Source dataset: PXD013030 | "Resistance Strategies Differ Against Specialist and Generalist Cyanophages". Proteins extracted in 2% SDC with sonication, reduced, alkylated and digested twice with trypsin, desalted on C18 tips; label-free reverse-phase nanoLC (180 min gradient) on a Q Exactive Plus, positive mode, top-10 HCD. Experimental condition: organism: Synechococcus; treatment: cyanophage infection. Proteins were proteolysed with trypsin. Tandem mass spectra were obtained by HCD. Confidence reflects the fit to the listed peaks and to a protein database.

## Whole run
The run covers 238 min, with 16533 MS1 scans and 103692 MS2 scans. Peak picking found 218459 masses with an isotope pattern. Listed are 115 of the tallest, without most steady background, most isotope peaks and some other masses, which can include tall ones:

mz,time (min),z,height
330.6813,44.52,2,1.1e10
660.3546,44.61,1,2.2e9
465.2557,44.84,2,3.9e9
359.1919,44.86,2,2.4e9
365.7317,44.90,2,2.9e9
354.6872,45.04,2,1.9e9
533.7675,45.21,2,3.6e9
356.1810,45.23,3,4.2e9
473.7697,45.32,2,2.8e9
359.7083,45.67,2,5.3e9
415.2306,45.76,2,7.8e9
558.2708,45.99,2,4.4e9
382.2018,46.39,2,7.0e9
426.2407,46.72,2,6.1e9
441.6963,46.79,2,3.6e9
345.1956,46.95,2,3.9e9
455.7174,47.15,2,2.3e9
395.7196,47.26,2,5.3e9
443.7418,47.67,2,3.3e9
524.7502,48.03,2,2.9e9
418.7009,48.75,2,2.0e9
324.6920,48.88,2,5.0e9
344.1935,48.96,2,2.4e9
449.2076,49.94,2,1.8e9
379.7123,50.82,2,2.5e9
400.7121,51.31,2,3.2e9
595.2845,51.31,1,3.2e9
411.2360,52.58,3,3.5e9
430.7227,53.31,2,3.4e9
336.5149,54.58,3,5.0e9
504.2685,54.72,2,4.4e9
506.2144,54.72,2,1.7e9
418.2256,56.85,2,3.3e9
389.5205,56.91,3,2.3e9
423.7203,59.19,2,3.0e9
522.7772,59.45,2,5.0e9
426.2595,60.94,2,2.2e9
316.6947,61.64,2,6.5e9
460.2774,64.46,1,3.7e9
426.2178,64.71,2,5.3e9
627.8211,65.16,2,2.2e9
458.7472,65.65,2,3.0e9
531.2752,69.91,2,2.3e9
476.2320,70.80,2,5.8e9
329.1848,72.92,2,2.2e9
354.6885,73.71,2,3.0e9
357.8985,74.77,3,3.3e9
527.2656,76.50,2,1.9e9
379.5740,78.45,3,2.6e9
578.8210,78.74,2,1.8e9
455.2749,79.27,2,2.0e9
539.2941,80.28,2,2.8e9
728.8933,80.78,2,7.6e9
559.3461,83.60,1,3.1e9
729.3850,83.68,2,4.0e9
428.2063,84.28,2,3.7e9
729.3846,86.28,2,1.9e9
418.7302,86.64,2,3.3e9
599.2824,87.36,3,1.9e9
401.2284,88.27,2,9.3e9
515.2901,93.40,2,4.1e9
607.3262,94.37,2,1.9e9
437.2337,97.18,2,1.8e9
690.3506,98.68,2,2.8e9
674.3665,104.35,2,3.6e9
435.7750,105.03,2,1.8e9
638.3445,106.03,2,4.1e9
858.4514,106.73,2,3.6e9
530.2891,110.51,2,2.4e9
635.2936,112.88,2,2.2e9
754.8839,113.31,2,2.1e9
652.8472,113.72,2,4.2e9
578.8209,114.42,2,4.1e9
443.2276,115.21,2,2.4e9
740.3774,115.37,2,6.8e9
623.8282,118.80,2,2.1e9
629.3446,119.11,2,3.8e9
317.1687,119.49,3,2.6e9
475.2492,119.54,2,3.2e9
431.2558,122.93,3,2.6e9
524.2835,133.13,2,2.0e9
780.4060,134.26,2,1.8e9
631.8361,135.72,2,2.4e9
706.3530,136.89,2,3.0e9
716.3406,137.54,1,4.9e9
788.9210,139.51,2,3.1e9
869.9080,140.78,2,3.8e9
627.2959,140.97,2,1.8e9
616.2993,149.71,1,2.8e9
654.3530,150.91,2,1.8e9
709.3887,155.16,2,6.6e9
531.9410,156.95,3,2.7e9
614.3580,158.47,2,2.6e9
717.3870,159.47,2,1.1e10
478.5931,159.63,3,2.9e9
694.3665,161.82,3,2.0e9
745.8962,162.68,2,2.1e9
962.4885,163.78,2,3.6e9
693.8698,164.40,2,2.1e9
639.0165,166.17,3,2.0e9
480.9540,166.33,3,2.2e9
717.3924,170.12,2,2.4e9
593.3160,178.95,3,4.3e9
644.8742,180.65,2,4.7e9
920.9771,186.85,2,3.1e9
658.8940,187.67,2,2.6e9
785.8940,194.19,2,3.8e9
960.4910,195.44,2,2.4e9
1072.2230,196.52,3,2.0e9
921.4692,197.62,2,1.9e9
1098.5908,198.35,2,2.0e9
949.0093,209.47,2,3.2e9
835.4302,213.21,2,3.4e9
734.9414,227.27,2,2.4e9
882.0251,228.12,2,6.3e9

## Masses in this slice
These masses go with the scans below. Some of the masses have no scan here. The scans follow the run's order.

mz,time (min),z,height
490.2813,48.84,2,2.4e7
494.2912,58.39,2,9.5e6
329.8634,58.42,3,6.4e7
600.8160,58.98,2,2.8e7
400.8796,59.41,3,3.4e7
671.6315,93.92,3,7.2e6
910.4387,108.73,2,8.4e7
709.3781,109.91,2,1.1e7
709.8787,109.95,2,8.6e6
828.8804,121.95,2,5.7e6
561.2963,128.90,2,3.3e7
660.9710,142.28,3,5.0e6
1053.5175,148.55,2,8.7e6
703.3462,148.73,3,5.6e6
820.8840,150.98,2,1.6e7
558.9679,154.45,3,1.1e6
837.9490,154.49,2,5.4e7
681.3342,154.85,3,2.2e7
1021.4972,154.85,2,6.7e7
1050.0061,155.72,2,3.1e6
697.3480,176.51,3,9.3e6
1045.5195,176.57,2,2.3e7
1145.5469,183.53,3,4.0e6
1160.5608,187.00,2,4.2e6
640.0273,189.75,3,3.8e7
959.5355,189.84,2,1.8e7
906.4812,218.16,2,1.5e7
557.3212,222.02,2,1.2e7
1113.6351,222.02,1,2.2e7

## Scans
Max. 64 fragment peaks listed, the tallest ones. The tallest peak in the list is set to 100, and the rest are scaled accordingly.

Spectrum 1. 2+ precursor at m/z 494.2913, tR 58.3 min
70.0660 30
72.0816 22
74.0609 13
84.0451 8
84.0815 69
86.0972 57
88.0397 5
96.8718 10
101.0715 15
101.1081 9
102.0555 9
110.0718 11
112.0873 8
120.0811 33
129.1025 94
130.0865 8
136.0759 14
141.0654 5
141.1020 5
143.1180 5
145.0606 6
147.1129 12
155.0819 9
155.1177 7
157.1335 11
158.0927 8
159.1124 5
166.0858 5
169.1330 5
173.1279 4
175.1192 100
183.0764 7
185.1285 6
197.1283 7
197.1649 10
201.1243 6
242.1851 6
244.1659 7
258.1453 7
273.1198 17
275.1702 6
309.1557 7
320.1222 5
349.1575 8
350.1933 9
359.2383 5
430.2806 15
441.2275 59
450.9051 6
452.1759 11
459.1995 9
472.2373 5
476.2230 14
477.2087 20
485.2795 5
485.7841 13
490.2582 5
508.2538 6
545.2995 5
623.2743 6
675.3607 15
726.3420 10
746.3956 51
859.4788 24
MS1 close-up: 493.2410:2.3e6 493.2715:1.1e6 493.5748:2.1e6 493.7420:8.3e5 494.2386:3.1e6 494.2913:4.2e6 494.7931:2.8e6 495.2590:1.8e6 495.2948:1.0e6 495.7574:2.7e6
Top hit: KLASYIHR
How sure: 0.99
Annotation: imm. K-NH3 at 84.0815; imm. L/I at 86.0972; a1+ at 101.1081; imm. H at 110.0718; imm. R-NH3 at 112.0873; imm. Y at 136.0759; y1-NH3+ at 158.0927; y1+ at 175.1192; b2+ at 242.1851; y5+ at 675.3607; y6+ at 746.3956; y7+ at 859.4788

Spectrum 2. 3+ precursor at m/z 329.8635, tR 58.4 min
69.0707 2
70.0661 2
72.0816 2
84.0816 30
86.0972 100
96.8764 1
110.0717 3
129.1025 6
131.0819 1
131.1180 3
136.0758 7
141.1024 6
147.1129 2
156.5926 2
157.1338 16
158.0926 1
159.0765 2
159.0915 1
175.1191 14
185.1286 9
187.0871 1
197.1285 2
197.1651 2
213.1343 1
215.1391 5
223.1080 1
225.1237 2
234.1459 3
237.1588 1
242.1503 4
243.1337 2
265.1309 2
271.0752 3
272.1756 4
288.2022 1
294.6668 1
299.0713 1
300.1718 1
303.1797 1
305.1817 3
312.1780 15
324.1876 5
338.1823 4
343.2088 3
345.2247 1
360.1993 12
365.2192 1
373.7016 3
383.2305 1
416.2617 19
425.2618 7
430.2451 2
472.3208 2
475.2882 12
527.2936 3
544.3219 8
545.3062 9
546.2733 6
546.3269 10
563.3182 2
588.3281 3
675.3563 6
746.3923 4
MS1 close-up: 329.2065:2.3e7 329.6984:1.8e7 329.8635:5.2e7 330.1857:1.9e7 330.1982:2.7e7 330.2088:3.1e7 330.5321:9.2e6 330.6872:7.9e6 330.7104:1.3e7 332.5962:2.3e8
The same neutral mass as scan 1, in a different charge state and at about the same time. Recurring here: scan 1's y1+, y5+ and y6+.
Top hit: KLASYIHR
How sure: 0.99
Annotation: imm. K-NH3 at 84.0816; imm. L/I at 86.0972; imm. H at 110.0717; int(AS-CO) at 131.0819; imm. Y at 136.0758; y2++ at 156.5926; int(LA-CO) at 157.1338; y1-NH3+ at 158.0926; int(AS) at 159.0765; y1+ at 175.1191; int(LA) at 185.1286; y3++ at 213.1343; y4++ at 294.6668; y2+ at 312.1780; prec-NH3+++ at 324.1876; y5++ at 338.1823; y6++ at 373.7016; b4-NH3+ at 383.2305; y3+ at 425.2618; y7++ at 430.2451; b5-H2O+ at 545.3062; b5+ at 563.3182; y4+ at 588.3281; y5+ at 675.3563; y6+ at 746.3923

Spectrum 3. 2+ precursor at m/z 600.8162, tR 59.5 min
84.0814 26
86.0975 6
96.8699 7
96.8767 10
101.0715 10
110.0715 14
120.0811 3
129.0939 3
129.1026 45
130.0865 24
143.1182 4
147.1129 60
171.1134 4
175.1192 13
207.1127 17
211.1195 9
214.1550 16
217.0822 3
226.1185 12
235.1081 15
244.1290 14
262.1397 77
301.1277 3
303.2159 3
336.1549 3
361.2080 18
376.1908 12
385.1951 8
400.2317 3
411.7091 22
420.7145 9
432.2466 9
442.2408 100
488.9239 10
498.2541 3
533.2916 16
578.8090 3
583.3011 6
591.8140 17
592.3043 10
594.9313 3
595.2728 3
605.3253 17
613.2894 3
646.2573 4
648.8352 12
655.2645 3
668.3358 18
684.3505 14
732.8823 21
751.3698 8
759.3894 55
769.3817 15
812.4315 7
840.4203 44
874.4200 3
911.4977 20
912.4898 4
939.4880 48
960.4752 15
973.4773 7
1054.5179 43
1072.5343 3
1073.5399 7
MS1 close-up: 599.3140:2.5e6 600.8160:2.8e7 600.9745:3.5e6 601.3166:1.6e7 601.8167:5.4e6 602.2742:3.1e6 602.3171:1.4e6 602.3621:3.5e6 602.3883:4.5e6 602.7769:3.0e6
Top hit: ARVDPETAVDK
How sure: 0.99
Annotation: imm. K-NH3 at 84.0814; y1-H2O+ at 129.1026; y1-NH3+ at 130.0865; int(AV-CO) at 143.1182; y1+ at 147.1129; int(AV) at 171.1134; b2-NH3+ at 211.1195; y2-H2O+ at 244.1290; y2+ at 262.1397; y3+ at 361.2080; b7-H2O++ at 376.1908; b7++ at 385.1951; b8-H2O++ at 411.7091; b8++ at 420.7145; y4+ at 432.2466; b4+ at 442.2408; int(PETAV) at 498.2541; y5+ at 533.2916; prec-H2O++ at 591.8140; prec-NH3++ at 592.3043; b6+ at 668.3358; b7-H2O+ at 751.3698; y7+ at 759.3894; b7+ at 769.3817; a8+ at 812.4315; b8+ at 840.4203; y8+ at 874.4200; a9+ at 911.4977; b9+ at 939.4880; y9+ at 973.4773; b10+ at 1054.5179

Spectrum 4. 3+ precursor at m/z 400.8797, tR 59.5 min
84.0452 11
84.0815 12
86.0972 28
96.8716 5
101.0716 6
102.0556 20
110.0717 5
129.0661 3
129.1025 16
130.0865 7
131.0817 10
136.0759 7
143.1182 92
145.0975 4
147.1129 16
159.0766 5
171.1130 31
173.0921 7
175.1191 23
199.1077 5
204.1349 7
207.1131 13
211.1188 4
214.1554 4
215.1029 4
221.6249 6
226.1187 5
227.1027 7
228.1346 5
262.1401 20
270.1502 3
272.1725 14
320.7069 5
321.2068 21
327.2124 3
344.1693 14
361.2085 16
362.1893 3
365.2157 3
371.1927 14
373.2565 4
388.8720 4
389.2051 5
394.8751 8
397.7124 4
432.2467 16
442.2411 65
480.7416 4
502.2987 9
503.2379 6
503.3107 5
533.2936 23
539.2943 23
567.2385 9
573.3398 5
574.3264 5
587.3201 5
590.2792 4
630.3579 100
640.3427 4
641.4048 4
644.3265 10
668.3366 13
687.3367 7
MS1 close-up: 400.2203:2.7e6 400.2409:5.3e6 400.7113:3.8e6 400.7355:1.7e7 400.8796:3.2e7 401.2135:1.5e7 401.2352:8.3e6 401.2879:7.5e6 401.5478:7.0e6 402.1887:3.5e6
Same neutral mass as scan 3, in a different charge state and at about the same time. Shared peaks include scan 3's b4+, b6+, y1+, y2+, y3+, y4+ and y5+.
Top hit: ARVDPETAVDK
How sure: 0.99
Annotation: imm. E-H2O at 84.0452; imm. K-NH3 at 84.0815; imm. E at 102.0556; y1-H2O+ at 129.1025; y1-NH3+ at 130.0865; y1+ at 147.1129; b2-NH3+ at 211.1188; b4++ at 221.6249; y2+ at 262.1401; b5++ at 270.1502; b3+ at 327.2124; y3+ at 361.2085; y7-H2O++ at 371.1927; prec-H2O+++ at 394.8751; y4+ at 432.2467; b4+ at 442.2411; y5+ at 533.2936; b5+ at 539.2943; a6+ at 640.3427; y6-H2O+ at 644.3265; b6+ at 668.3366

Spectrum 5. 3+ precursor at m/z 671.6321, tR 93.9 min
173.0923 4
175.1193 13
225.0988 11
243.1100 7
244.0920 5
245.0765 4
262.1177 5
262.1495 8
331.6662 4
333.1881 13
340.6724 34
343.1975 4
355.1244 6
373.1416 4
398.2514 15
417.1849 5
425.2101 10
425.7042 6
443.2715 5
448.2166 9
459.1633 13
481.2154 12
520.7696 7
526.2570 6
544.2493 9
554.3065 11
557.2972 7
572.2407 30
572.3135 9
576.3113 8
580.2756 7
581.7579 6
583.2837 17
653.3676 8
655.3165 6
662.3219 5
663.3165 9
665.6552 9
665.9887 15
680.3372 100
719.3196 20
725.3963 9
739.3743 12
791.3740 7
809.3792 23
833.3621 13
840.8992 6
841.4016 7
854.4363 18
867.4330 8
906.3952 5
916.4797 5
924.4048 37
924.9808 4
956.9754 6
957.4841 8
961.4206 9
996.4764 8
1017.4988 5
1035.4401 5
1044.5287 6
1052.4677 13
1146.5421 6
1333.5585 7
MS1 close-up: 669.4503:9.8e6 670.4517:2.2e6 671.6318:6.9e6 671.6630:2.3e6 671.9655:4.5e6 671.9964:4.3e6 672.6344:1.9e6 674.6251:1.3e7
Top hit: SHSM[+15.9949]IFNQQDEPGTYSR
How sure: 0.99
Annotation: y1+ at 175.1193; b2+ at 225.0988; int(NQ) at 243.1100; int(QD) at 244.0920; int(DE) at 245.0765; int(FN) at 262.1177; y2+ at 262.1495; y6-H2O++ at 331.6662; y6++ at 340.6724; b7++ at 417.1849; y3+ at 425.2101; b4+ at 459.1633; b8++ at 481.2154; y4+ at 526.2570; y10-H2O++ at 581.7579; y5+ at 583.2837; b6-CH4SO+ at 655.3165; y6-H2O+ at 662.3219; y6-NH3+ at 663.3165; y6+ at 680.3372; b6+ at 719.3196; y7-H2O+ at 791.3740; y7+ at 809.3792; b7+ at 833.3621; y8-H2O+ at 906.3952; y8+ at 924.4048; b8+ at 961.4206; y9-NH3+ at 1035.4401; y9+ at 1052.4677; b11+ at 1333.5585
Looks chimeric with: RAGIPTEEYEQYKDGTR (3+), giving y3+ at 333.1881; b4+ at 398.2514; y4+ at 448.2166; y5+ at 576.3113; b7+ at 725.3963; y6+ at 739.3743; b8+ at 854.4363; y7+ at 867.4330; y8+ at 996.4764; b9+ at 1017.4988; b10+ at 1146.5421

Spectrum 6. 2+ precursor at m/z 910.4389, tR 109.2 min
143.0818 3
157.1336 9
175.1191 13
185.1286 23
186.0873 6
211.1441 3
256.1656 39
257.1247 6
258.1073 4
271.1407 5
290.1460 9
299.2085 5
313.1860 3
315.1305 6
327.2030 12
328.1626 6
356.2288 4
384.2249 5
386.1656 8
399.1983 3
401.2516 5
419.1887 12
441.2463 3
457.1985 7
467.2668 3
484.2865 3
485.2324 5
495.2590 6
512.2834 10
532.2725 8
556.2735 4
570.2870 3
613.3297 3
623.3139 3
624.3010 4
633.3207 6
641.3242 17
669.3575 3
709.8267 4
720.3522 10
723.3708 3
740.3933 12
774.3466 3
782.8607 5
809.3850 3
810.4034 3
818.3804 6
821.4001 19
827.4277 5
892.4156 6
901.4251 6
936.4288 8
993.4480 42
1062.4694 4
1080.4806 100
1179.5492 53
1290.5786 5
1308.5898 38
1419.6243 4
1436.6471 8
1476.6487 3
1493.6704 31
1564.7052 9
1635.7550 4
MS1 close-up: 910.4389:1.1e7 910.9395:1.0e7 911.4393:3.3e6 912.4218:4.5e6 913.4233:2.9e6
Top hit: ALAAGQEVSGDTSTLEDR
How sure: 0.99
Annotation: int(AA) at 143.0818; a2+ at 157.1336; y1+ at 175.1191; b2+ at 185.1286; int(GQ) at 186.0873; b3+ at 256.1656; int(AGQ) at 257.1247; int(QE) at 258.1073; y2+ at 290.1460; a4+ at 299.2085; int(LAAG) at 313.1860; int(GQE) at 315.1305; b4+ at 327.2030; int(AAGQ) at 328.1626; a5+ at 356.2288; b5+ at 384.2249; int(AGQE) at 386.1656; y3+ at 419.1887; a6+ at 484.2865; b6-NH3+ at 495.2590; b6+ at 512.2834; y4+ at 532.2725; a7+ at 613.3297; b7-H2O+ at 623.3139; b7-NH3+ at 624.3010; y5+ at 633.3207; b7+ at 641.3242; y13-H2O++ at 709.8267; y6+ at 720.3522; b8-NH3+ at 723.3708; b8+ at 740.3933; y15-NH3++ at 774.3466; y15++ at 782.8607; b9-NH3+ at 810.4034; y16++ at 818.3804; y7+ at 821.4001; b9+ at 827.4277; prec-H2O++ at 901.4251; y8+ at 936.4288; y9+ at 993.4480; y10-H2O+ at 1062.4694; y10+ at 1080.4806; y11+ at 1179.5492; y12-H2O+ at 1290.5786; y12+ at 1308.5898; y13-NH3+ at 1419.6243; y13+ at 1436.6471; y14-NH3+ at 1476.6487; y14+ at 1493.6704; y15+ at 1564.7052; y16+ at 1635.7550

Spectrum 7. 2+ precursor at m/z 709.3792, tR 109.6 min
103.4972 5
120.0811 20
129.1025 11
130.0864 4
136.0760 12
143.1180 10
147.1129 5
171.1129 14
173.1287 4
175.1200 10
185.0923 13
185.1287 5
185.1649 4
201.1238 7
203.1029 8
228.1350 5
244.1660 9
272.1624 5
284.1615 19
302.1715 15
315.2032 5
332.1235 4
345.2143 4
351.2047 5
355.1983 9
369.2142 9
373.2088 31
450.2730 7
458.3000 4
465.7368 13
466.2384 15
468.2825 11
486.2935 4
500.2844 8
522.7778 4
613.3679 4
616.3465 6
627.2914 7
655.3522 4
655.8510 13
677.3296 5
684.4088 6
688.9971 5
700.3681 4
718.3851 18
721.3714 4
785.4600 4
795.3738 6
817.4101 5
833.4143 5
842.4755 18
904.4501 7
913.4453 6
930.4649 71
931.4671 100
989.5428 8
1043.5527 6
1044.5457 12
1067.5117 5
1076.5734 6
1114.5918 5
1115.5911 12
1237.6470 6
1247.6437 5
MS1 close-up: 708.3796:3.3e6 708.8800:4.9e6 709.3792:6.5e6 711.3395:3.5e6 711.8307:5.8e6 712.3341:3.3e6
Top hit: TTVAPEM[+15.9949]KPTTPK with an M+1 precursor
How sure: 0.95
Annotation: y1-H2O+ at 129.1025; y1-NH3+ at 130.0864; y1+ at 147.1129; b2-H2O+ at 185.0923; b2+ at 203.1029; y2+ at 244.1660; int(TVA) at 272.1624; b3-H2O+ at 284.1615; b3+ at 302.1715; y3+ at 345.2143; b4-H2O+ at 355.1983; int(TVAP) at 369.2142; b4+ at 373.2088; y8-NH3++ at 465.7368; y8-NH3++ 13C at 466.2384; y9++ at 522.7778; prec-NH3++ at 700.3681; y8-NH3+ at 930.4649; y8-NH3+ 13C at 931.4671; y9+ at 1044.5457

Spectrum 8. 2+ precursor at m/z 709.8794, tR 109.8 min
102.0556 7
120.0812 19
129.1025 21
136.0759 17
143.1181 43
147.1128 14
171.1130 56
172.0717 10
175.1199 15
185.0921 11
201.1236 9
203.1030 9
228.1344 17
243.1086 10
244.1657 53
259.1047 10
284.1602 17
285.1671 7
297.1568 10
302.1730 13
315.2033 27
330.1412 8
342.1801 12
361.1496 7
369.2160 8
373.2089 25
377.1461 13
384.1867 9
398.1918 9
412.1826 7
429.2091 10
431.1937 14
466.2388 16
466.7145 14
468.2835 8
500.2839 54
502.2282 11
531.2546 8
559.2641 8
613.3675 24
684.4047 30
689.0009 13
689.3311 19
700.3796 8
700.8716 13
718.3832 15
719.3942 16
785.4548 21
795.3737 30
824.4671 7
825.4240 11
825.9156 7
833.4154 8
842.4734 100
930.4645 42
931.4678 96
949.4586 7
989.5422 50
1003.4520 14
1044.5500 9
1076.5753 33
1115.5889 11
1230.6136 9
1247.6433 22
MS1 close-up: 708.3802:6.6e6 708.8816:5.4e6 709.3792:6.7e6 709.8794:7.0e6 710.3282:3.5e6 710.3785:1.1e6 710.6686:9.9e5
Top hit: TTVAPEM[+15.9949]KPTTPK with an M+2 precursor
How sure: 0.55
Other candidates: anything else - 0.45
Annotation: imm. E at 102.0556; y1-H2O+ at 129.1025; y1+ at 147.1128; b2-H2O+ at 185.0921; b2+ at 203.1030; y2+ at 244.1657; b3-H2O+ at 284.1602; b3+ at 302.1730; b4+ at 373.2089; b8-NH3++ at 429.2091; y8-NH3+ at 930.4645; y8-NH3+ 13C at 931.4678; y9+ at 1044.5500; y10+ at 1115.5889

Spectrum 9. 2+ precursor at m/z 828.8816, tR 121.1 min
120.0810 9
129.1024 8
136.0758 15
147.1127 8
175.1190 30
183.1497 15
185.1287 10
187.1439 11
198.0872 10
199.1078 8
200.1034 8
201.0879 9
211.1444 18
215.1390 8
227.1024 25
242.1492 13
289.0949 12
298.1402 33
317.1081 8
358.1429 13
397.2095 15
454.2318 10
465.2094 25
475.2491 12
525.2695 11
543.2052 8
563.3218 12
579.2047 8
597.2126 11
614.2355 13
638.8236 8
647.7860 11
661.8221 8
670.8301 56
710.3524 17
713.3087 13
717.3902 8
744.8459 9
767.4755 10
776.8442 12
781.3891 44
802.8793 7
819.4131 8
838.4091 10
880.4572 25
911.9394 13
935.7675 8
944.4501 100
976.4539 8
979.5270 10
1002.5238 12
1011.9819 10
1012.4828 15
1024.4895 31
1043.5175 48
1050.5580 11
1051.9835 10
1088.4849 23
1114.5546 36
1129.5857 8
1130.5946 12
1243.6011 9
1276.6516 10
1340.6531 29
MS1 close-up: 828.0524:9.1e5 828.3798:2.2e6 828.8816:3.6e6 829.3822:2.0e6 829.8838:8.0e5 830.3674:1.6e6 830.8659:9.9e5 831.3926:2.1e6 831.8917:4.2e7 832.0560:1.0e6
Top hit: DSNPEAVYAM[+15.9949]SSTLR
How sure: 0.99
Annotation: imm. Y at 136.0758; y1+ at 175.1190; int(TL-CO) at 187.1439; int(PE-CO) at 199.1078; int(EA) at 201.0879; int(TL) at 215.1390; int(PE) at 227.1024; int(PEA) at 298.1402; b3+ at 317.1081; int(PEAV) at 397.2095; b5+ at 543.2052; y5+ at 563.3218; b6-NH3+ at 597.2126; b6+ at 614.2355; y12-H2O++ at 661.8221; y12++ at 670.8301; y6+ at 710.3524; b7+ at 713.3087; y7-CH4SO+ at 717.3902; y7+ at 781.3891; y8-CH4SO+ at 880.4572; y8+ at 944.4501; y9-CH4SO+ at 979.5270; y9+ at 1043.5175; y10-CH4SO+ at 1050.5580; y10+ at 1114.5546; y11+ at 1243.6011; y12-CH4SO+ at 1276.6516; y12+ at 1340.6531

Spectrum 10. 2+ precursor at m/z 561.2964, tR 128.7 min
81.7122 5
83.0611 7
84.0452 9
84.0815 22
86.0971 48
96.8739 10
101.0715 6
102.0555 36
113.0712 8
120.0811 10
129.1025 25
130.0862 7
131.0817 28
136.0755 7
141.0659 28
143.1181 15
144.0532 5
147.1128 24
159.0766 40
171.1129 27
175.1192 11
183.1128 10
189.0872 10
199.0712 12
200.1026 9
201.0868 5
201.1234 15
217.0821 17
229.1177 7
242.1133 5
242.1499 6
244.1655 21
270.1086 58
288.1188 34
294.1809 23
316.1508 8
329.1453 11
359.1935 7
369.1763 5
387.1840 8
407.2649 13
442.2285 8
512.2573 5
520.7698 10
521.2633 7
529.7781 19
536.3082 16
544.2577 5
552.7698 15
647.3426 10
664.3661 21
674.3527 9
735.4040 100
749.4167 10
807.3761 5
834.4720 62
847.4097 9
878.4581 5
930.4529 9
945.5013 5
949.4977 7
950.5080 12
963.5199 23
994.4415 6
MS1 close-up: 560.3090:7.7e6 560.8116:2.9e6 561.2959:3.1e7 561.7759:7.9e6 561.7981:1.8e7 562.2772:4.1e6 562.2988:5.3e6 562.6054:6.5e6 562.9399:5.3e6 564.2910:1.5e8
Top hit: ASEVAQELFK
How sure: 0.99
Annotation: imm. E-H2O at 84.0452; imm. K-NH3 at 84.0815; imm. L/I at 86.0971; imm. Q at 101.0715; imm. E at 102.0555; imm. F at 120.0811; y1-H2O+ at 129.1025; y1-NH3+ at 130.0862; a2+ at 131.0817; b2-H2O+ at 141.0659; int(VA-CO) at 143.1181; y1+ at 147.1128; b2+ at 159.0766; int(VA) at 171.1129; int(SE-CO) at 189.0872; int(SE-H2O) at 199.0712; int(AQ) at 200.1026; int(EV-CO) at 201.1234; int(SE) at 217.0821; int(EV) at 229.1177; b3-H2O+ at 270.1086; b3+ at 288.1188; y2+ at 294.1809; int(SEV) at 316.1508; int(AQE) at 329.1453; a4+ at 359.1935; b4-H2O+ at 369.1763; b4+ at 387.1840; y3+ at 407.2649; int(AQEL) at 442.2285; y4+ at 536.3082; y5-NH3+ at 647.3426; y5+ at 664.3661; y6+ at 735.4040; y7+ at 834.4720; y8-H2O+ at 945.5013; y8+ at 963.5199

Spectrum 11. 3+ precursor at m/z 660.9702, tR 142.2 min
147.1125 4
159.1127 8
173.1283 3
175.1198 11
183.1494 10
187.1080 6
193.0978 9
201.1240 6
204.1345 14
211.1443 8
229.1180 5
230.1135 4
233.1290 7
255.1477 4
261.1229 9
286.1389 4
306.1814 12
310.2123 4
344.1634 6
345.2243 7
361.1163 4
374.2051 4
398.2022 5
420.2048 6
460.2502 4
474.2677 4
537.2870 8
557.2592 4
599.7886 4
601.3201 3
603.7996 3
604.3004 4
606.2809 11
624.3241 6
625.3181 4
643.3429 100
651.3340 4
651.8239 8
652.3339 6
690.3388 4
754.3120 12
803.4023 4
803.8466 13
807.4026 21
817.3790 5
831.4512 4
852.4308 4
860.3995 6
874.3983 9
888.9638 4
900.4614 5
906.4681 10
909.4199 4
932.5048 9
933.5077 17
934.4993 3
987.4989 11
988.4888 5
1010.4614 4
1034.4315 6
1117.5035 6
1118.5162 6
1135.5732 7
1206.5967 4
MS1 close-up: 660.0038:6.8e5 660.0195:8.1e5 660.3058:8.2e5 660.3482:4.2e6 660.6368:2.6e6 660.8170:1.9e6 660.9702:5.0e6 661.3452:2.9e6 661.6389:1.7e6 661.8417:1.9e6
Top hit: YPIVC[+57.0215]AELC[+57.0215]GPYHGGMR with an M+1 precursor
How sure: 0.99
Annotation: y1+ at 175.1198; a2+ at 233.1290; b2+ at 261.1229; b3+ at 374.2051; y4+ at 420.2048; y5+ at 557.2592; y16+++ at 606.2809; y13++ at 754.3120; y14++ at 803.8466; y7+ at 817.3790; y15++ at 860.3995; y8+ at 874.3983; y9+ at 1034.4315

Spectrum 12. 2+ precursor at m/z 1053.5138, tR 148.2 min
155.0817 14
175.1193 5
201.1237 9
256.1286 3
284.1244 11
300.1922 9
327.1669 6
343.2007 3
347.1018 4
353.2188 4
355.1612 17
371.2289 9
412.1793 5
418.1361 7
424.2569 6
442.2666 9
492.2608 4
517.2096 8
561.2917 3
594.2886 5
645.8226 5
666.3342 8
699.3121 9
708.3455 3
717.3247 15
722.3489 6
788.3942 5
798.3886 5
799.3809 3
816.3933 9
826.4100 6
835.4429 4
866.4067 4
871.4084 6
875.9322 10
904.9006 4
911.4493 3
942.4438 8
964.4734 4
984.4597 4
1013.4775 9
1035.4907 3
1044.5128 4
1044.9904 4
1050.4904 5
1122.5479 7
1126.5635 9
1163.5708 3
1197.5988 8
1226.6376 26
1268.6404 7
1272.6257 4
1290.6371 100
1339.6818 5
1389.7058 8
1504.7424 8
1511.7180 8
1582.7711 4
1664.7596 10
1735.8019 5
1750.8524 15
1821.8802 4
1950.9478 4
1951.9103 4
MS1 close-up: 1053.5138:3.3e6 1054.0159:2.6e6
Top hit: SLVAAC[+57.0215]DVPAGTEITEAM[+15.9949]VR
How sure: 0.99
Annotation: y1+ at 175.1193; b2+ at 201.1237; b3+ at 300.1922; int(PAGT) at 327.1669; int(AC[+57.0215]D) at 347.1018; b4-H2O+ at 353.2188; b4+ at 371.2289; b5-H2O+ at 424.2569; b5+ at 442.2666; y4+ at 492.2608; y12++ at 645.8226; b7-H2O+ at 699.3121; b7+ at 717.3247; y6+ at 722.3489; a8+ at 788.3942; b8-H2O+ at 798.3886; b8+ at 816.3933; y7+ at 835.4429; y8+ at 964.4734; prec-H2O++ at 1044.5128; y10+ at 1122.5479; y12-CH4SO+ at 1226.6376; y12-H2O+ at 1272.6257; y12+ at 1290.6371; y13+ at 1389.7058; y14+ at 1504.7424; y15+ at 1664.7596; y16+ at 1735.8019

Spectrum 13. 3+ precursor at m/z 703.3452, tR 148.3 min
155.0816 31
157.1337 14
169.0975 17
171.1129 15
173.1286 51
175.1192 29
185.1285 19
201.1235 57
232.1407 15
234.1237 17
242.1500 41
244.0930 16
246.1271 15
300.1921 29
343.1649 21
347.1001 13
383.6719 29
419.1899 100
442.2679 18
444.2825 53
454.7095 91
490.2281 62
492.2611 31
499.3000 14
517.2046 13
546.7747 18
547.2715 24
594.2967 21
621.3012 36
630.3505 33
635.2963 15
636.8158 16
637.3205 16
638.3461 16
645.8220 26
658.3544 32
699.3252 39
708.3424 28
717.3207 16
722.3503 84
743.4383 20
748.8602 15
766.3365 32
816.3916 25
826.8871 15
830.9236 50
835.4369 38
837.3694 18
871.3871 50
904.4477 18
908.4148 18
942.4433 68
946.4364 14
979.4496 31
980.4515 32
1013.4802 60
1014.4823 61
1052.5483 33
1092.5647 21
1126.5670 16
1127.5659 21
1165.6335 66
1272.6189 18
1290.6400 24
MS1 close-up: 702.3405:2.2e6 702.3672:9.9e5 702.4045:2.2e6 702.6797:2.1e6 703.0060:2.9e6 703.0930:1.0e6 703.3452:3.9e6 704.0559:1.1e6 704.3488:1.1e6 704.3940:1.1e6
Top hit: SLVAAC[+57.0215]DVPAGTEITEAM[+15.9949]VR with an M+2 precursor
How sure: 0.99
Annotation: a2+ at 173.1286; y1+ at 175.1192; b2+ at 201.1235; int(VAA) at 242.1500; b3+ at 300.1921; int(AC[+57.0215]D) at 347.1001; b5+ at 442.2679; y4+ at 492.2611; y5+ at 621.3012; y12-H2O++ at 636.8158; y12-H2O++ 13C at 637.3205; y12++ at 645.8220; y6-CH4SO+ at 658.3544; b7+ at 717.3207; y6+ at 722.3503; b8+ at 816.3916; y7+ at 835.4369; y12-H2O+ at 1272.6189; y12+ at 1290.6400

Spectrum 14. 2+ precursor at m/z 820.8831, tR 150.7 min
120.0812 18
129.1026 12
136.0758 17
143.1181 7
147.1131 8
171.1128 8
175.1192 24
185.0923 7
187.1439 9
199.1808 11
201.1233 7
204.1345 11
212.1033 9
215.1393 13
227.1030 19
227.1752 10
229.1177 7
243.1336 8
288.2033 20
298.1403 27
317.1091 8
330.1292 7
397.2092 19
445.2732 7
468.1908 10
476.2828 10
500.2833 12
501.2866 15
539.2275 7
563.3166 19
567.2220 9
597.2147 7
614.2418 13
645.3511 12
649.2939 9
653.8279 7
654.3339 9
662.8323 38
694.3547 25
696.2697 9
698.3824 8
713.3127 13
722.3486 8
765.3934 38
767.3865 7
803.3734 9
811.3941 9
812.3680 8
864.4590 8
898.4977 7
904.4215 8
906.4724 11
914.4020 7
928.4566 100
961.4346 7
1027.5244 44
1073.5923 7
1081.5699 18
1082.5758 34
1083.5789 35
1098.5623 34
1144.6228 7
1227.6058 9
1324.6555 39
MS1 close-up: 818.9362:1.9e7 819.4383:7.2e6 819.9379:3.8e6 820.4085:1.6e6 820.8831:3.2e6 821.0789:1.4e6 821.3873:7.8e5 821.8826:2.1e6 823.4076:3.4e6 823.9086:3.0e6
Against scan 9, this peptide measures about 16.00 Da lighter. The peaks in common include scan 9's b3+, b6+, b7+, y1+ and y5+. Moved by the same mass: scan 9's y6+ to 694.3547, y7+ to 765.3934, y8+ to 928.4566, y9+ to 1027.5244, y10+ to 1098.5623.
Top hit: DSNPEAVYAMSSTLR
How sure: 0.99
Annotation: imm. Y at 136.0758; int(AV-CO) at 143.1181; int(AV) at 171.1128; y1+ at 175.1192; int(TL-CO) at 187.1439; int(NP) at 212.1033; int(TL) at 215.1393; int(PE) at 227.1030; y2+ at 288.2033; int(PEA) at 298.1403; b3+ at 317.1091; int(PEAV) at 397.2092; y4+ at 476.2828; y5+ at 563.3166; b6-NH3+ at 597.2147; b6+ at 614.2418; y12-H2O++ at 653.8279; y12-H2O++ 13C at 654.3339; y12++ at 662.8323; y6+ at 694.3547; b7+ at 713.3127; y7+ at 765.3934; prec-NH3++ at 812.3680; y8+ at 928.4566; y9+ at 1027.5244; y10+ at 1098.5623; y11+ at 1227.6058; y12+ at 1324.6555

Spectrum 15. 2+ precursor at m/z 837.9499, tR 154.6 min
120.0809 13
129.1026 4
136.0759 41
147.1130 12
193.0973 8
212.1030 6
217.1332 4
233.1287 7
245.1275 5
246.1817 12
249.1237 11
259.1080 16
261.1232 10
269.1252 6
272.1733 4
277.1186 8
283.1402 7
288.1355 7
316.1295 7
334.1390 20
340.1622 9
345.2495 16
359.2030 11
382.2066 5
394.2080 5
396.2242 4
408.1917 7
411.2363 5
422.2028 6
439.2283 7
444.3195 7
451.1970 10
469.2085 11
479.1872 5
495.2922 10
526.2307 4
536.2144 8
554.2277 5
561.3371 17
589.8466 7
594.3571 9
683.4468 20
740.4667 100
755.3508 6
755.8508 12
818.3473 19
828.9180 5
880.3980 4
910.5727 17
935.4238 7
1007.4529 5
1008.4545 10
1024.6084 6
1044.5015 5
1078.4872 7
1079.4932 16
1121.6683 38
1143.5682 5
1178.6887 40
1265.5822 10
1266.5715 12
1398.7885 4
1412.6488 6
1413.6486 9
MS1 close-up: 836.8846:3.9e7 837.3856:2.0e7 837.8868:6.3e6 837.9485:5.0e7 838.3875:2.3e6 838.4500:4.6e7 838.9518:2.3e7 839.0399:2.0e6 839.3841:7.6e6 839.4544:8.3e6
Top hit: EFGYGPNAVGPAAVVVK
How sure: 0.99
Annotation: imm. F at 120.0809; y1-H2O+ at 129.1026; imm. Y at 136.0759; y1+ at 147.1130; int(PN) at 212.1030; y2+ at 246.1817; a2+ at 249.1237; b2-H2O+ at 259.1080; int(GPN) at 269.1252; b2+ at 277.1186; int(PNA) at 283.1402; b3-H2O+ at 316.1295; b3+ at 334.1390; int(GPNA) at 340.1622; y3+ at 345.2495; int(PNAV) at 382.2066; int(PNAVG) at 439.2283; y4+ at 444.3195; b4-H2O+ at 479.1872; a5+ at 526.2307; b5-H2O+ at 536.2144; b5+ at 554.2277; y12++ at 561.3371; y13++ at 589.8466; y7+ at 683.4468; y8+ at 740.4667; b8-H2O+ at 818.3473; y10+ at 910.5727; b9+ at 935.4238; y11+ at 1024.6084; y12+ at 1121.6683; y13+ at 1178.6887; y15+ at 1398.7885

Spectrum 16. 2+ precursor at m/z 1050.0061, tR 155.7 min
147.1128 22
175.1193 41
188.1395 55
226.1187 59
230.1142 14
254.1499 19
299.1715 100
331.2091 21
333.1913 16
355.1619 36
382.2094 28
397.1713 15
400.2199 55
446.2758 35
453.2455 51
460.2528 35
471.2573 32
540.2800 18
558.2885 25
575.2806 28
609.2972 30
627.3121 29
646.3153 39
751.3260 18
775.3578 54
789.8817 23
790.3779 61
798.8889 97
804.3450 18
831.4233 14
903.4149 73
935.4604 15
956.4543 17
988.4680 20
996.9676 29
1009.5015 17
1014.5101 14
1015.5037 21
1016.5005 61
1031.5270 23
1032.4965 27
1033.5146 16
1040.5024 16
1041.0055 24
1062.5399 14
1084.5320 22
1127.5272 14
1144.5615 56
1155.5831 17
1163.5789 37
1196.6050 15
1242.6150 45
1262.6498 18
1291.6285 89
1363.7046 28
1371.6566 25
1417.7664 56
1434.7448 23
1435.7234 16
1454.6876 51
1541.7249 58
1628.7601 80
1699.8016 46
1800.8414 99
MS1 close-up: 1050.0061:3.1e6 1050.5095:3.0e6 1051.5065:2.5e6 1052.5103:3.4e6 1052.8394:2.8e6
Top hit: [+57.0215]-LQTASSYFQLQEADEGVR
How sure: 0.70
Other candidates: anything else - 0.30
Annotation: y1+ at 175.1193; int(QT) at 230.1142; b2+ at 299.1715; y3+ at 331.2091; b3-H2O+ at 382.2094; b3+ at 400.2199; b4-H2O+ at 453.2455; y4+ at 460.2528; b4+ at 471.2573; b5-H2O+ at 540.2800; b5+ at 558.2885; y5+ at 575.2806; b6-H2O+ at 627.3121; y6+ at 646.3153; y7+ at 775.3578; b7-H2O+ at 790.3779; y8+ at 903.4149; y9+ at 1016.5005; prec-H2O++ at 1041.0055; y10-NH3+ at 1127.5272; y10+ at 1144.5615; b10+ at 1196.6050; y11+ at 1291.6285; y12+ at 1454.6876; y13+ at 1541.7249; y14+ at 1628.7601; y15+ at 1699.8016; y16+ at 1800.8414

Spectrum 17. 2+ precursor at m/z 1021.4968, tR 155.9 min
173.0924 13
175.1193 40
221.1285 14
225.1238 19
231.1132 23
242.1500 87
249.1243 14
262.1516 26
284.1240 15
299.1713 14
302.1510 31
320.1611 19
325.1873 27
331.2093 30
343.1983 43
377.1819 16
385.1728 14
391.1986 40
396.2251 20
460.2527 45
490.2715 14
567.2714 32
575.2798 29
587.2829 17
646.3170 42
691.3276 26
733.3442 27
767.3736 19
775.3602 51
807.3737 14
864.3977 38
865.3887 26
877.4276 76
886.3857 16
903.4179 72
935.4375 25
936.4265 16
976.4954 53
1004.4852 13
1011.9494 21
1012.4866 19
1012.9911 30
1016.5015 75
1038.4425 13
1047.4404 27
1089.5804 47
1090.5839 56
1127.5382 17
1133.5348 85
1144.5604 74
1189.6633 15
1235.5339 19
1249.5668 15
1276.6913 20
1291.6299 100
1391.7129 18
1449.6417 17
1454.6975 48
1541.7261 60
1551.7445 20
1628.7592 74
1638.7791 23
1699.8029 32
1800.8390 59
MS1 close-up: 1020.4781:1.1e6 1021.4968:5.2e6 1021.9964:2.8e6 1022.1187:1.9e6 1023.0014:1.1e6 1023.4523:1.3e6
Top hit: LQTASSYFQLQEADEGVR
How sure: 0.99
Annotation: int(TA) at 173.0924; y1+ at 175.1193; b2-NH3+ at 225.1238; b2+ at 242.1500; b3-H2O+ at 325.1873; y3+ at 331.2093; b3+ at 343.1983; b4-H2O+ at 396.2251; y4+ at 460.2527; y5+ at 575.2798; y6+ at 646.3170; y7+ at 775.3602; y8-NH3+ at 886.3857; y8+ at 903.4179; prec-H2O++ at 1012.4866; prec-NH3++ at 1012.9911; y9+ at 1016.5015; y10-NH3+ at 1127.5382; y10+ at 1144.5604; y11+ at 1291.6299; y12+ at 1454.6975; y13+ at 1541.7261; y14+ at 1628.7592; y15+ at 1699.8029; y16+ at 1800.8390

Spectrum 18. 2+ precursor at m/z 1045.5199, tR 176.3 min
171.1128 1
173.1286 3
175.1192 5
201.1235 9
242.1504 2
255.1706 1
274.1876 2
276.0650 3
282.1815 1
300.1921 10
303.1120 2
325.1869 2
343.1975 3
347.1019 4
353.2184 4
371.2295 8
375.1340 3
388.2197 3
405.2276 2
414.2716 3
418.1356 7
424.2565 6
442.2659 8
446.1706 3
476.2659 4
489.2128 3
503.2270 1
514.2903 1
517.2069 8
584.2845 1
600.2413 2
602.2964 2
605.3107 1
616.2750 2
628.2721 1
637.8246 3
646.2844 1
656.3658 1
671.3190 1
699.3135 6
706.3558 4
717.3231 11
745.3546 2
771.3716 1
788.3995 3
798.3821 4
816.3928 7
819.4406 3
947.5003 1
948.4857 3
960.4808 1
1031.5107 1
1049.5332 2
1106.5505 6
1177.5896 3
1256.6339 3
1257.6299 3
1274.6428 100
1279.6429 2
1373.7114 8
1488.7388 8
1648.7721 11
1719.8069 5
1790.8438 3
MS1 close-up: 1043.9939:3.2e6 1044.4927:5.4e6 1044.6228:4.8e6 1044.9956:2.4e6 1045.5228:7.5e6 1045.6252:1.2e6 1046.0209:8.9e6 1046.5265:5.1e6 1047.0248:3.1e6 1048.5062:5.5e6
Relative to scan 12, the neutral mass is about 15.99 Da lighter. Recurring here: that scan's b2+, b3+, b4+, b5+, b7+, b8+ and y1+. Shifted by that mass: scan 12's y4+ to 476.2659, y6+ to 706.3558, y7+ to 819.4406, y8+ to 948.4857, y10+ to 1106.5505.
Top hit: SLVAAC[+57.0215]DVPAGTEITEAMVR
How sure: 0.99
Annotation: int(VA) at 171.1128; a2+ at 173.1286; y1+ at 175.1192; b2+ at 201.1235; int(VAA) at 242.1504; y2+ at 274.1876; int(C[+57.0215]D) at 276.0650; b3-H2O+ at 282.1815; b3+ at 300.1921; int(AAC[+57.0215]) at 303.1120; int(VPAG) at 325.1869; int(AC[+57.0215]D) at 347.1019; b4-H2O+ at 353.2184; b4+ at 371.2295; int(C[+57.0215]DV) at 375.1340; y3+ at 405.2276; a5+ at 414.2716; b5-H2O+ at 424.2565; b5+ at 442.2659; int(AC[+57.0215]DV) at 446.1706; y4+ at 476.2659; b6-H2O+ at 584.2845; b6+ at 602.2964; y5+ at 605.3107; y12++ at 637.8246; b7-H2O+ at 699.3135; y6+ at 706.3558; b7+ at 717.3231; a8+ at 788.3995; b8-H2O+ at 798.3821; b8+ at 816.3928; y7+ at 819.4406; y8+ at 948.4857; y9-H2O+ at 1031.5107; y9+ at 1049.5332; y10+ at 1106.5505; y11+ at 1177.5896; y12-H2O+ at 1256.6339; y12-H2O+ 13C at 1257.6299; y12+ at 1274.6428; y13+ at 1373.7114; y14+ at 1488.7388; y15+ at 1648.7721; y16+ at 1719.8069; y17+ at 1790.8438

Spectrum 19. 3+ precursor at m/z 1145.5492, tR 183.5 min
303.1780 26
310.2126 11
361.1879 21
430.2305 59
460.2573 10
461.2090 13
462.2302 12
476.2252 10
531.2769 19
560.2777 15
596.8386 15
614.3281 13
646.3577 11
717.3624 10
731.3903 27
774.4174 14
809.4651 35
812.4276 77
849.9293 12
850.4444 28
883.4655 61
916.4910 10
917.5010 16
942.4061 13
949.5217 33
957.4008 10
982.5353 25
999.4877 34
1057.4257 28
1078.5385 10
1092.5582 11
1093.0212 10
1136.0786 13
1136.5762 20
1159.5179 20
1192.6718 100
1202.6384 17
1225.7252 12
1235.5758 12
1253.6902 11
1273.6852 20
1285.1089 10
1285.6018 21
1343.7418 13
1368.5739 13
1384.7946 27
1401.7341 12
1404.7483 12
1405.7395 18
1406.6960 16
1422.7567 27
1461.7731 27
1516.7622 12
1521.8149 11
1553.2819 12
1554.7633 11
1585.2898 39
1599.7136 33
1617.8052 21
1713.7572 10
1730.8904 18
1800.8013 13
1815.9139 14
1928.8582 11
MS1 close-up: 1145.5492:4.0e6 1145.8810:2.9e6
Top hit: NFVVDM[+15.9949]GYDPDVDDSQVVTEPIVAPTPVDQR with an M+1 precursor
How sure: 0.85
Other candidates: anything else - 0.15
Annotation: y2+ at 303.1780; int(PIV) at 310.2126; b3+ at 361.1879; b4+ at 460.2573; int(VVDM[+15.9949]) at 461.2090; y11++ at 596.8386; y5+ at 614.3281; y7+ at 812.4276; y8+ at 883.4655; b8+ at 942.4061; y9+ at 982.5353; b9+ at 1057.4257; y11+ at 1192.6718; b12+ at 1368.5739; y13-H2O+ at 1404.7483; y13-NH3+ at 1405.7395; y13+ at 1422.7567; y14+ at 1521.8149

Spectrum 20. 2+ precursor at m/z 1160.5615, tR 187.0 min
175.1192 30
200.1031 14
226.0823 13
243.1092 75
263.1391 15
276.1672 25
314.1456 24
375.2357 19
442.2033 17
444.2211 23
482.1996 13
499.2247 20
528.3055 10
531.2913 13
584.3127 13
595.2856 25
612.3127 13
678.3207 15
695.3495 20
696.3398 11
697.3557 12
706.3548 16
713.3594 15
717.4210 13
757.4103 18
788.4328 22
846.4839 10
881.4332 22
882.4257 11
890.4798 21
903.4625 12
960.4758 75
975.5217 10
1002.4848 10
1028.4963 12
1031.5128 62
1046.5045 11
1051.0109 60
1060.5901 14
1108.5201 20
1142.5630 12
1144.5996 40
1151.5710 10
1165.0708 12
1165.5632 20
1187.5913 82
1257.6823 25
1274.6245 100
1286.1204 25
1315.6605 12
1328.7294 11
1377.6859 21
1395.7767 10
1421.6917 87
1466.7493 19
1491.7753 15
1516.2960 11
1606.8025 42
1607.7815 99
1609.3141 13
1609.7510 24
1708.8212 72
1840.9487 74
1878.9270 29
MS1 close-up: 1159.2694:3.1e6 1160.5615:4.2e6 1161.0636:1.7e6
Top hit: not identified

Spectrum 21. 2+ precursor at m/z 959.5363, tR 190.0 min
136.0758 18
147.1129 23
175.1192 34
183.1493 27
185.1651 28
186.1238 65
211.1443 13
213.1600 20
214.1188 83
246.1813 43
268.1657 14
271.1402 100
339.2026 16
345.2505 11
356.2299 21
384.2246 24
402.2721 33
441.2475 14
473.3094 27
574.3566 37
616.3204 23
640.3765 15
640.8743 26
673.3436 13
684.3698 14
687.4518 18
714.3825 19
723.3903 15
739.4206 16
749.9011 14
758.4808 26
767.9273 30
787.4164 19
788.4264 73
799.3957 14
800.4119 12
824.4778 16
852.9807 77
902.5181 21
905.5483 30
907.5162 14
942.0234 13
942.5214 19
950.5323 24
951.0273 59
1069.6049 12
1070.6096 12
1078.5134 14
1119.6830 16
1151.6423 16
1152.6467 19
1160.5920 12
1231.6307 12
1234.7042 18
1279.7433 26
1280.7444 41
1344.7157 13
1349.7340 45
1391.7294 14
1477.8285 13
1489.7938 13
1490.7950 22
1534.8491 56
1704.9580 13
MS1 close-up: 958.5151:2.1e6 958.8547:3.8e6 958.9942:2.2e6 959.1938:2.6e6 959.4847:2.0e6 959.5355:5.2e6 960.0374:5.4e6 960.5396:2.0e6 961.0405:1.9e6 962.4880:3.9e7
Top hit: NVGIGKDDTLFALTAGVVK
How sure: 0.99
Annotation: y1+ at 147.1129; a2+ at 186.1238; b2+ at 214.1188; y2+ at 246.1813; b3+ at 271.1402; y3+ at 345.2505; a4+ at 356.2299; b4+ at 384.2246; y4+ at 402.2721; b5+ at 441.2475; y5+ at 473.3094; y6+ at 574.3566; b12++ at 616.3204; b7+ at 684.3698; b14-H2O++ at 714.3825; b14++ at 723.3903; y14++ at 739.4206; b15-H2O++ at 749.9011; y8+ at 758.4808; y15++ at 767.9273; b16++ at 787.4164; b8+ at 799.3957; y16++ at 824.4778; y17++ at 852.9807; y18++ at 902.5181; y9+ at 905.5483; prec-H2O++ at 950.5323; prec-NH3++ at 951.0273; y11+ at 1119.6830; b11+ at 1160.5920; b12+ at 1231.6307; y12+ at 1234.7042; b13+ at 1344.7157; y13+ at 1349.7340; y14+ at 1477.8285; y15+ at 1534.8491; y17+ at 1704.9580

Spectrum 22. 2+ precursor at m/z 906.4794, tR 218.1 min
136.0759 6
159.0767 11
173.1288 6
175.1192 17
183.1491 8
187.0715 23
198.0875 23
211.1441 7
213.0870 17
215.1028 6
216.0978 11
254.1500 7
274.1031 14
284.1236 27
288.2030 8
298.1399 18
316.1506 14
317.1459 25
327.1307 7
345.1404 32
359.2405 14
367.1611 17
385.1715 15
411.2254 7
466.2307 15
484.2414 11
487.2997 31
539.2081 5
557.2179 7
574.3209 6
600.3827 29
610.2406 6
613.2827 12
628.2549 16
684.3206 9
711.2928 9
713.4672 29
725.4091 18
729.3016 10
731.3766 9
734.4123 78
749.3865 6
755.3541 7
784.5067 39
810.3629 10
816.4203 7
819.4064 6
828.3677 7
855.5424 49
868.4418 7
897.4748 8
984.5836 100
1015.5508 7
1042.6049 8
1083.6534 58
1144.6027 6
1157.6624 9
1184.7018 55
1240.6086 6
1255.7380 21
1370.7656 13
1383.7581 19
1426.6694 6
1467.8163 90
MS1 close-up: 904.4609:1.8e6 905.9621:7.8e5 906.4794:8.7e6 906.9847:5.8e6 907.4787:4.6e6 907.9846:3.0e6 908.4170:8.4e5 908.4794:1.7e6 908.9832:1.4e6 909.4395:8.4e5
Top hit: ASGEPDATVEAALIQALR
How sure: 0.99
Annotation: b2+ at 159.0767; y1+ at 175.1192; int(GE) at 187.0715; b3-H2O+ at 198.0875; int(PD) at 213.0870; b3+ at 216.0978; int(SGE) at 274.1031; int(GEP) at 284.1236; y2+ at 288.2030; a4+ at 317.1459; b4-H2O+ at 327.1307; b4+ at 345.1404; y3+ at 359.2405; int(PDAT) at 385.1715; int(PDATV) at 484.2414; y4+ at 487.2997; b6-H2O+ at 539.2081; b6+ at 557.2179; y5+ at 600.3827; int(PDATVE) at 613.2827; b7+ at 628.2549; b8-H2O+ at 711.2928; y6+ at 713.4672; y14-H2O++ at 725.4091; b8+ at 729.3016; y14++ at 734.4123; y7+ at 784.5067; b9-H2O+ at 810.3629; b9+ at 828.3677; y8+ at 855.5424; prec-H2O++ at 897.4748; y9+ at 984.5836; y10+ at 1083.6534; y11+ at 1184.7018; y12+ at 1255.7380; y13+ at 1370.7656; y14+ at 1467.8163

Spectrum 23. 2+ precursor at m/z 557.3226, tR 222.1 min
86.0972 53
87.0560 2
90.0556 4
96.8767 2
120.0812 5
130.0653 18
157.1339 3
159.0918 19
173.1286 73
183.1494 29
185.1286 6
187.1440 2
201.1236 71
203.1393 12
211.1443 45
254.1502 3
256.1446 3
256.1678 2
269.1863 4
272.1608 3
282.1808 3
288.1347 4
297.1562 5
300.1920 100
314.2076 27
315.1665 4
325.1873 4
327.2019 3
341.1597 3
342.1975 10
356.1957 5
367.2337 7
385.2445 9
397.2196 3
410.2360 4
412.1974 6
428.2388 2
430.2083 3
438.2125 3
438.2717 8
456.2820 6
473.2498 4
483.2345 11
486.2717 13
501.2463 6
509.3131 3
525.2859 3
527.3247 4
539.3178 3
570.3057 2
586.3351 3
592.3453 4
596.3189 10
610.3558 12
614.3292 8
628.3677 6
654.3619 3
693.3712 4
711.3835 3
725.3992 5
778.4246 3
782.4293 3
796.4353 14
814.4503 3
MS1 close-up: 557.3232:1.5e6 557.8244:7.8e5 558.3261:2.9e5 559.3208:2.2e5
Top hit: SLLAAATWPLA
How sure: 0.99
Annotation: imm. L/I at 86.0972; y1+ at 90.0556; imm. W at 159.0918; a2+ at 173.1286; int(PL-CO) at 183.1494; y2-H2O+ at 185.1286; b2+ at 201.1236; y2+ at 203.1393; int(PL) at 211.1443; int(LAA) at 256.1678; y3-H2O+ at 282.1808; int(TW) at 288.1347; y3+ at 300.1920; b3+ at 314.2076; int(AAAT) at 315.1665; int(LAAA) at 327.2019; b4-H2O+ at 367.2337; b4+ at 385.2445; int(AATW) at 430.2083; b5-H2O+ at 438.2717; b5+ at 456.2820; y4+ at 486.2717; b6-H2O+ at 509.3131; b6+ at 527.3247; b7-H2O+ at 610.3558; b7+ at 628.3677; y7-H2O+ at 711.3835; b8-H2O+ at 796.4353; b8+ at 814.4503

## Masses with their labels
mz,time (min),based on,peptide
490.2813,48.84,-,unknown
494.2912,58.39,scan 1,KLASYIHR
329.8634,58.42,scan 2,KLASYIHR
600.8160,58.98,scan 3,ARVDPETAVDK
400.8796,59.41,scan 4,ARVDPETAVDK
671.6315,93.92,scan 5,SHSM[+15.9949]IFNQQDEPGTYSR
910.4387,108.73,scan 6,ALAAGQEVSGDTSTLEDR
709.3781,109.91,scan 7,TTVAPEM[+15.9949]KPTTPK with an M+1 precursor
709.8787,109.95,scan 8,TTVAPEM[+15.9949]KPTTPK with an M+2 precursor (uncertain)
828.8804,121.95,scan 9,DSNPEAVYAM[+15.9949]SSTLR
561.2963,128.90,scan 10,ASEVAQELFK
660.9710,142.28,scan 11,YPIVC[+57.0215]AELC[+57.0215]GPYHGGMR with an M+1 precursor
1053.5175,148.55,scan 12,SLVAAC[+57.0215]DVPAGTEITEAM[+15.9949]VR
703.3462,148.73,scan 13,SLVAAC[+57.0215]DVPAGTEITEAM[+15.9949]VR with an M+2 precursor
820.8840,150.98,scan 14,DSNPEAVYAMSSTLR
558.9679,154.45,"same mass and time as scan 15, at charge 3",EFGYGPNAVGPAAVVVK
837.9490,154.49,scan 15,EFGYGPNAVGPAAVVVK
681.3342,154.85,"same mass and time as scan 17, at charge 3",LQTASSYFQLQEADEGVR
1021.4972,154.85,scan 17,LQTASSYFQLQEADEGVR
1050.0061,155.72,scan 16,[+57.0215]-LQTASSYFQLQEADEGVR (uncertain)
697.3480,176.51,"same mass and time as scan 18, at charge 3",SLVAAC[+57.0215]DVPAGTEITEAMVR
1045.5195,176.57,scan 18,SLVAAC[+57.0215]DVPAGTEITEAMVR
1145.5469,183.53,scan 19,NFVVDM[+15.9949]GYDPDVDDSQVVTEPIVAPTPVDQR with an M+1 precursor
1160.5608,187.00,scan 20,unknown
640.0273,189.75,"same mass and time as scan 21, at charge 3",NVGIGKDDTLFALTAGVVK
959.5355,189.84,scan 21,NVGIGKDDTLFALTAGVVK
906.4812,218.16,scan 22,ASGEPDATVEAALIQALR
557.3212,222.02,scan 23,SLLAAATWPLA
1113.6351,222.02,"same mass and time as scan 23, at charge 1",SLLAAATWPLA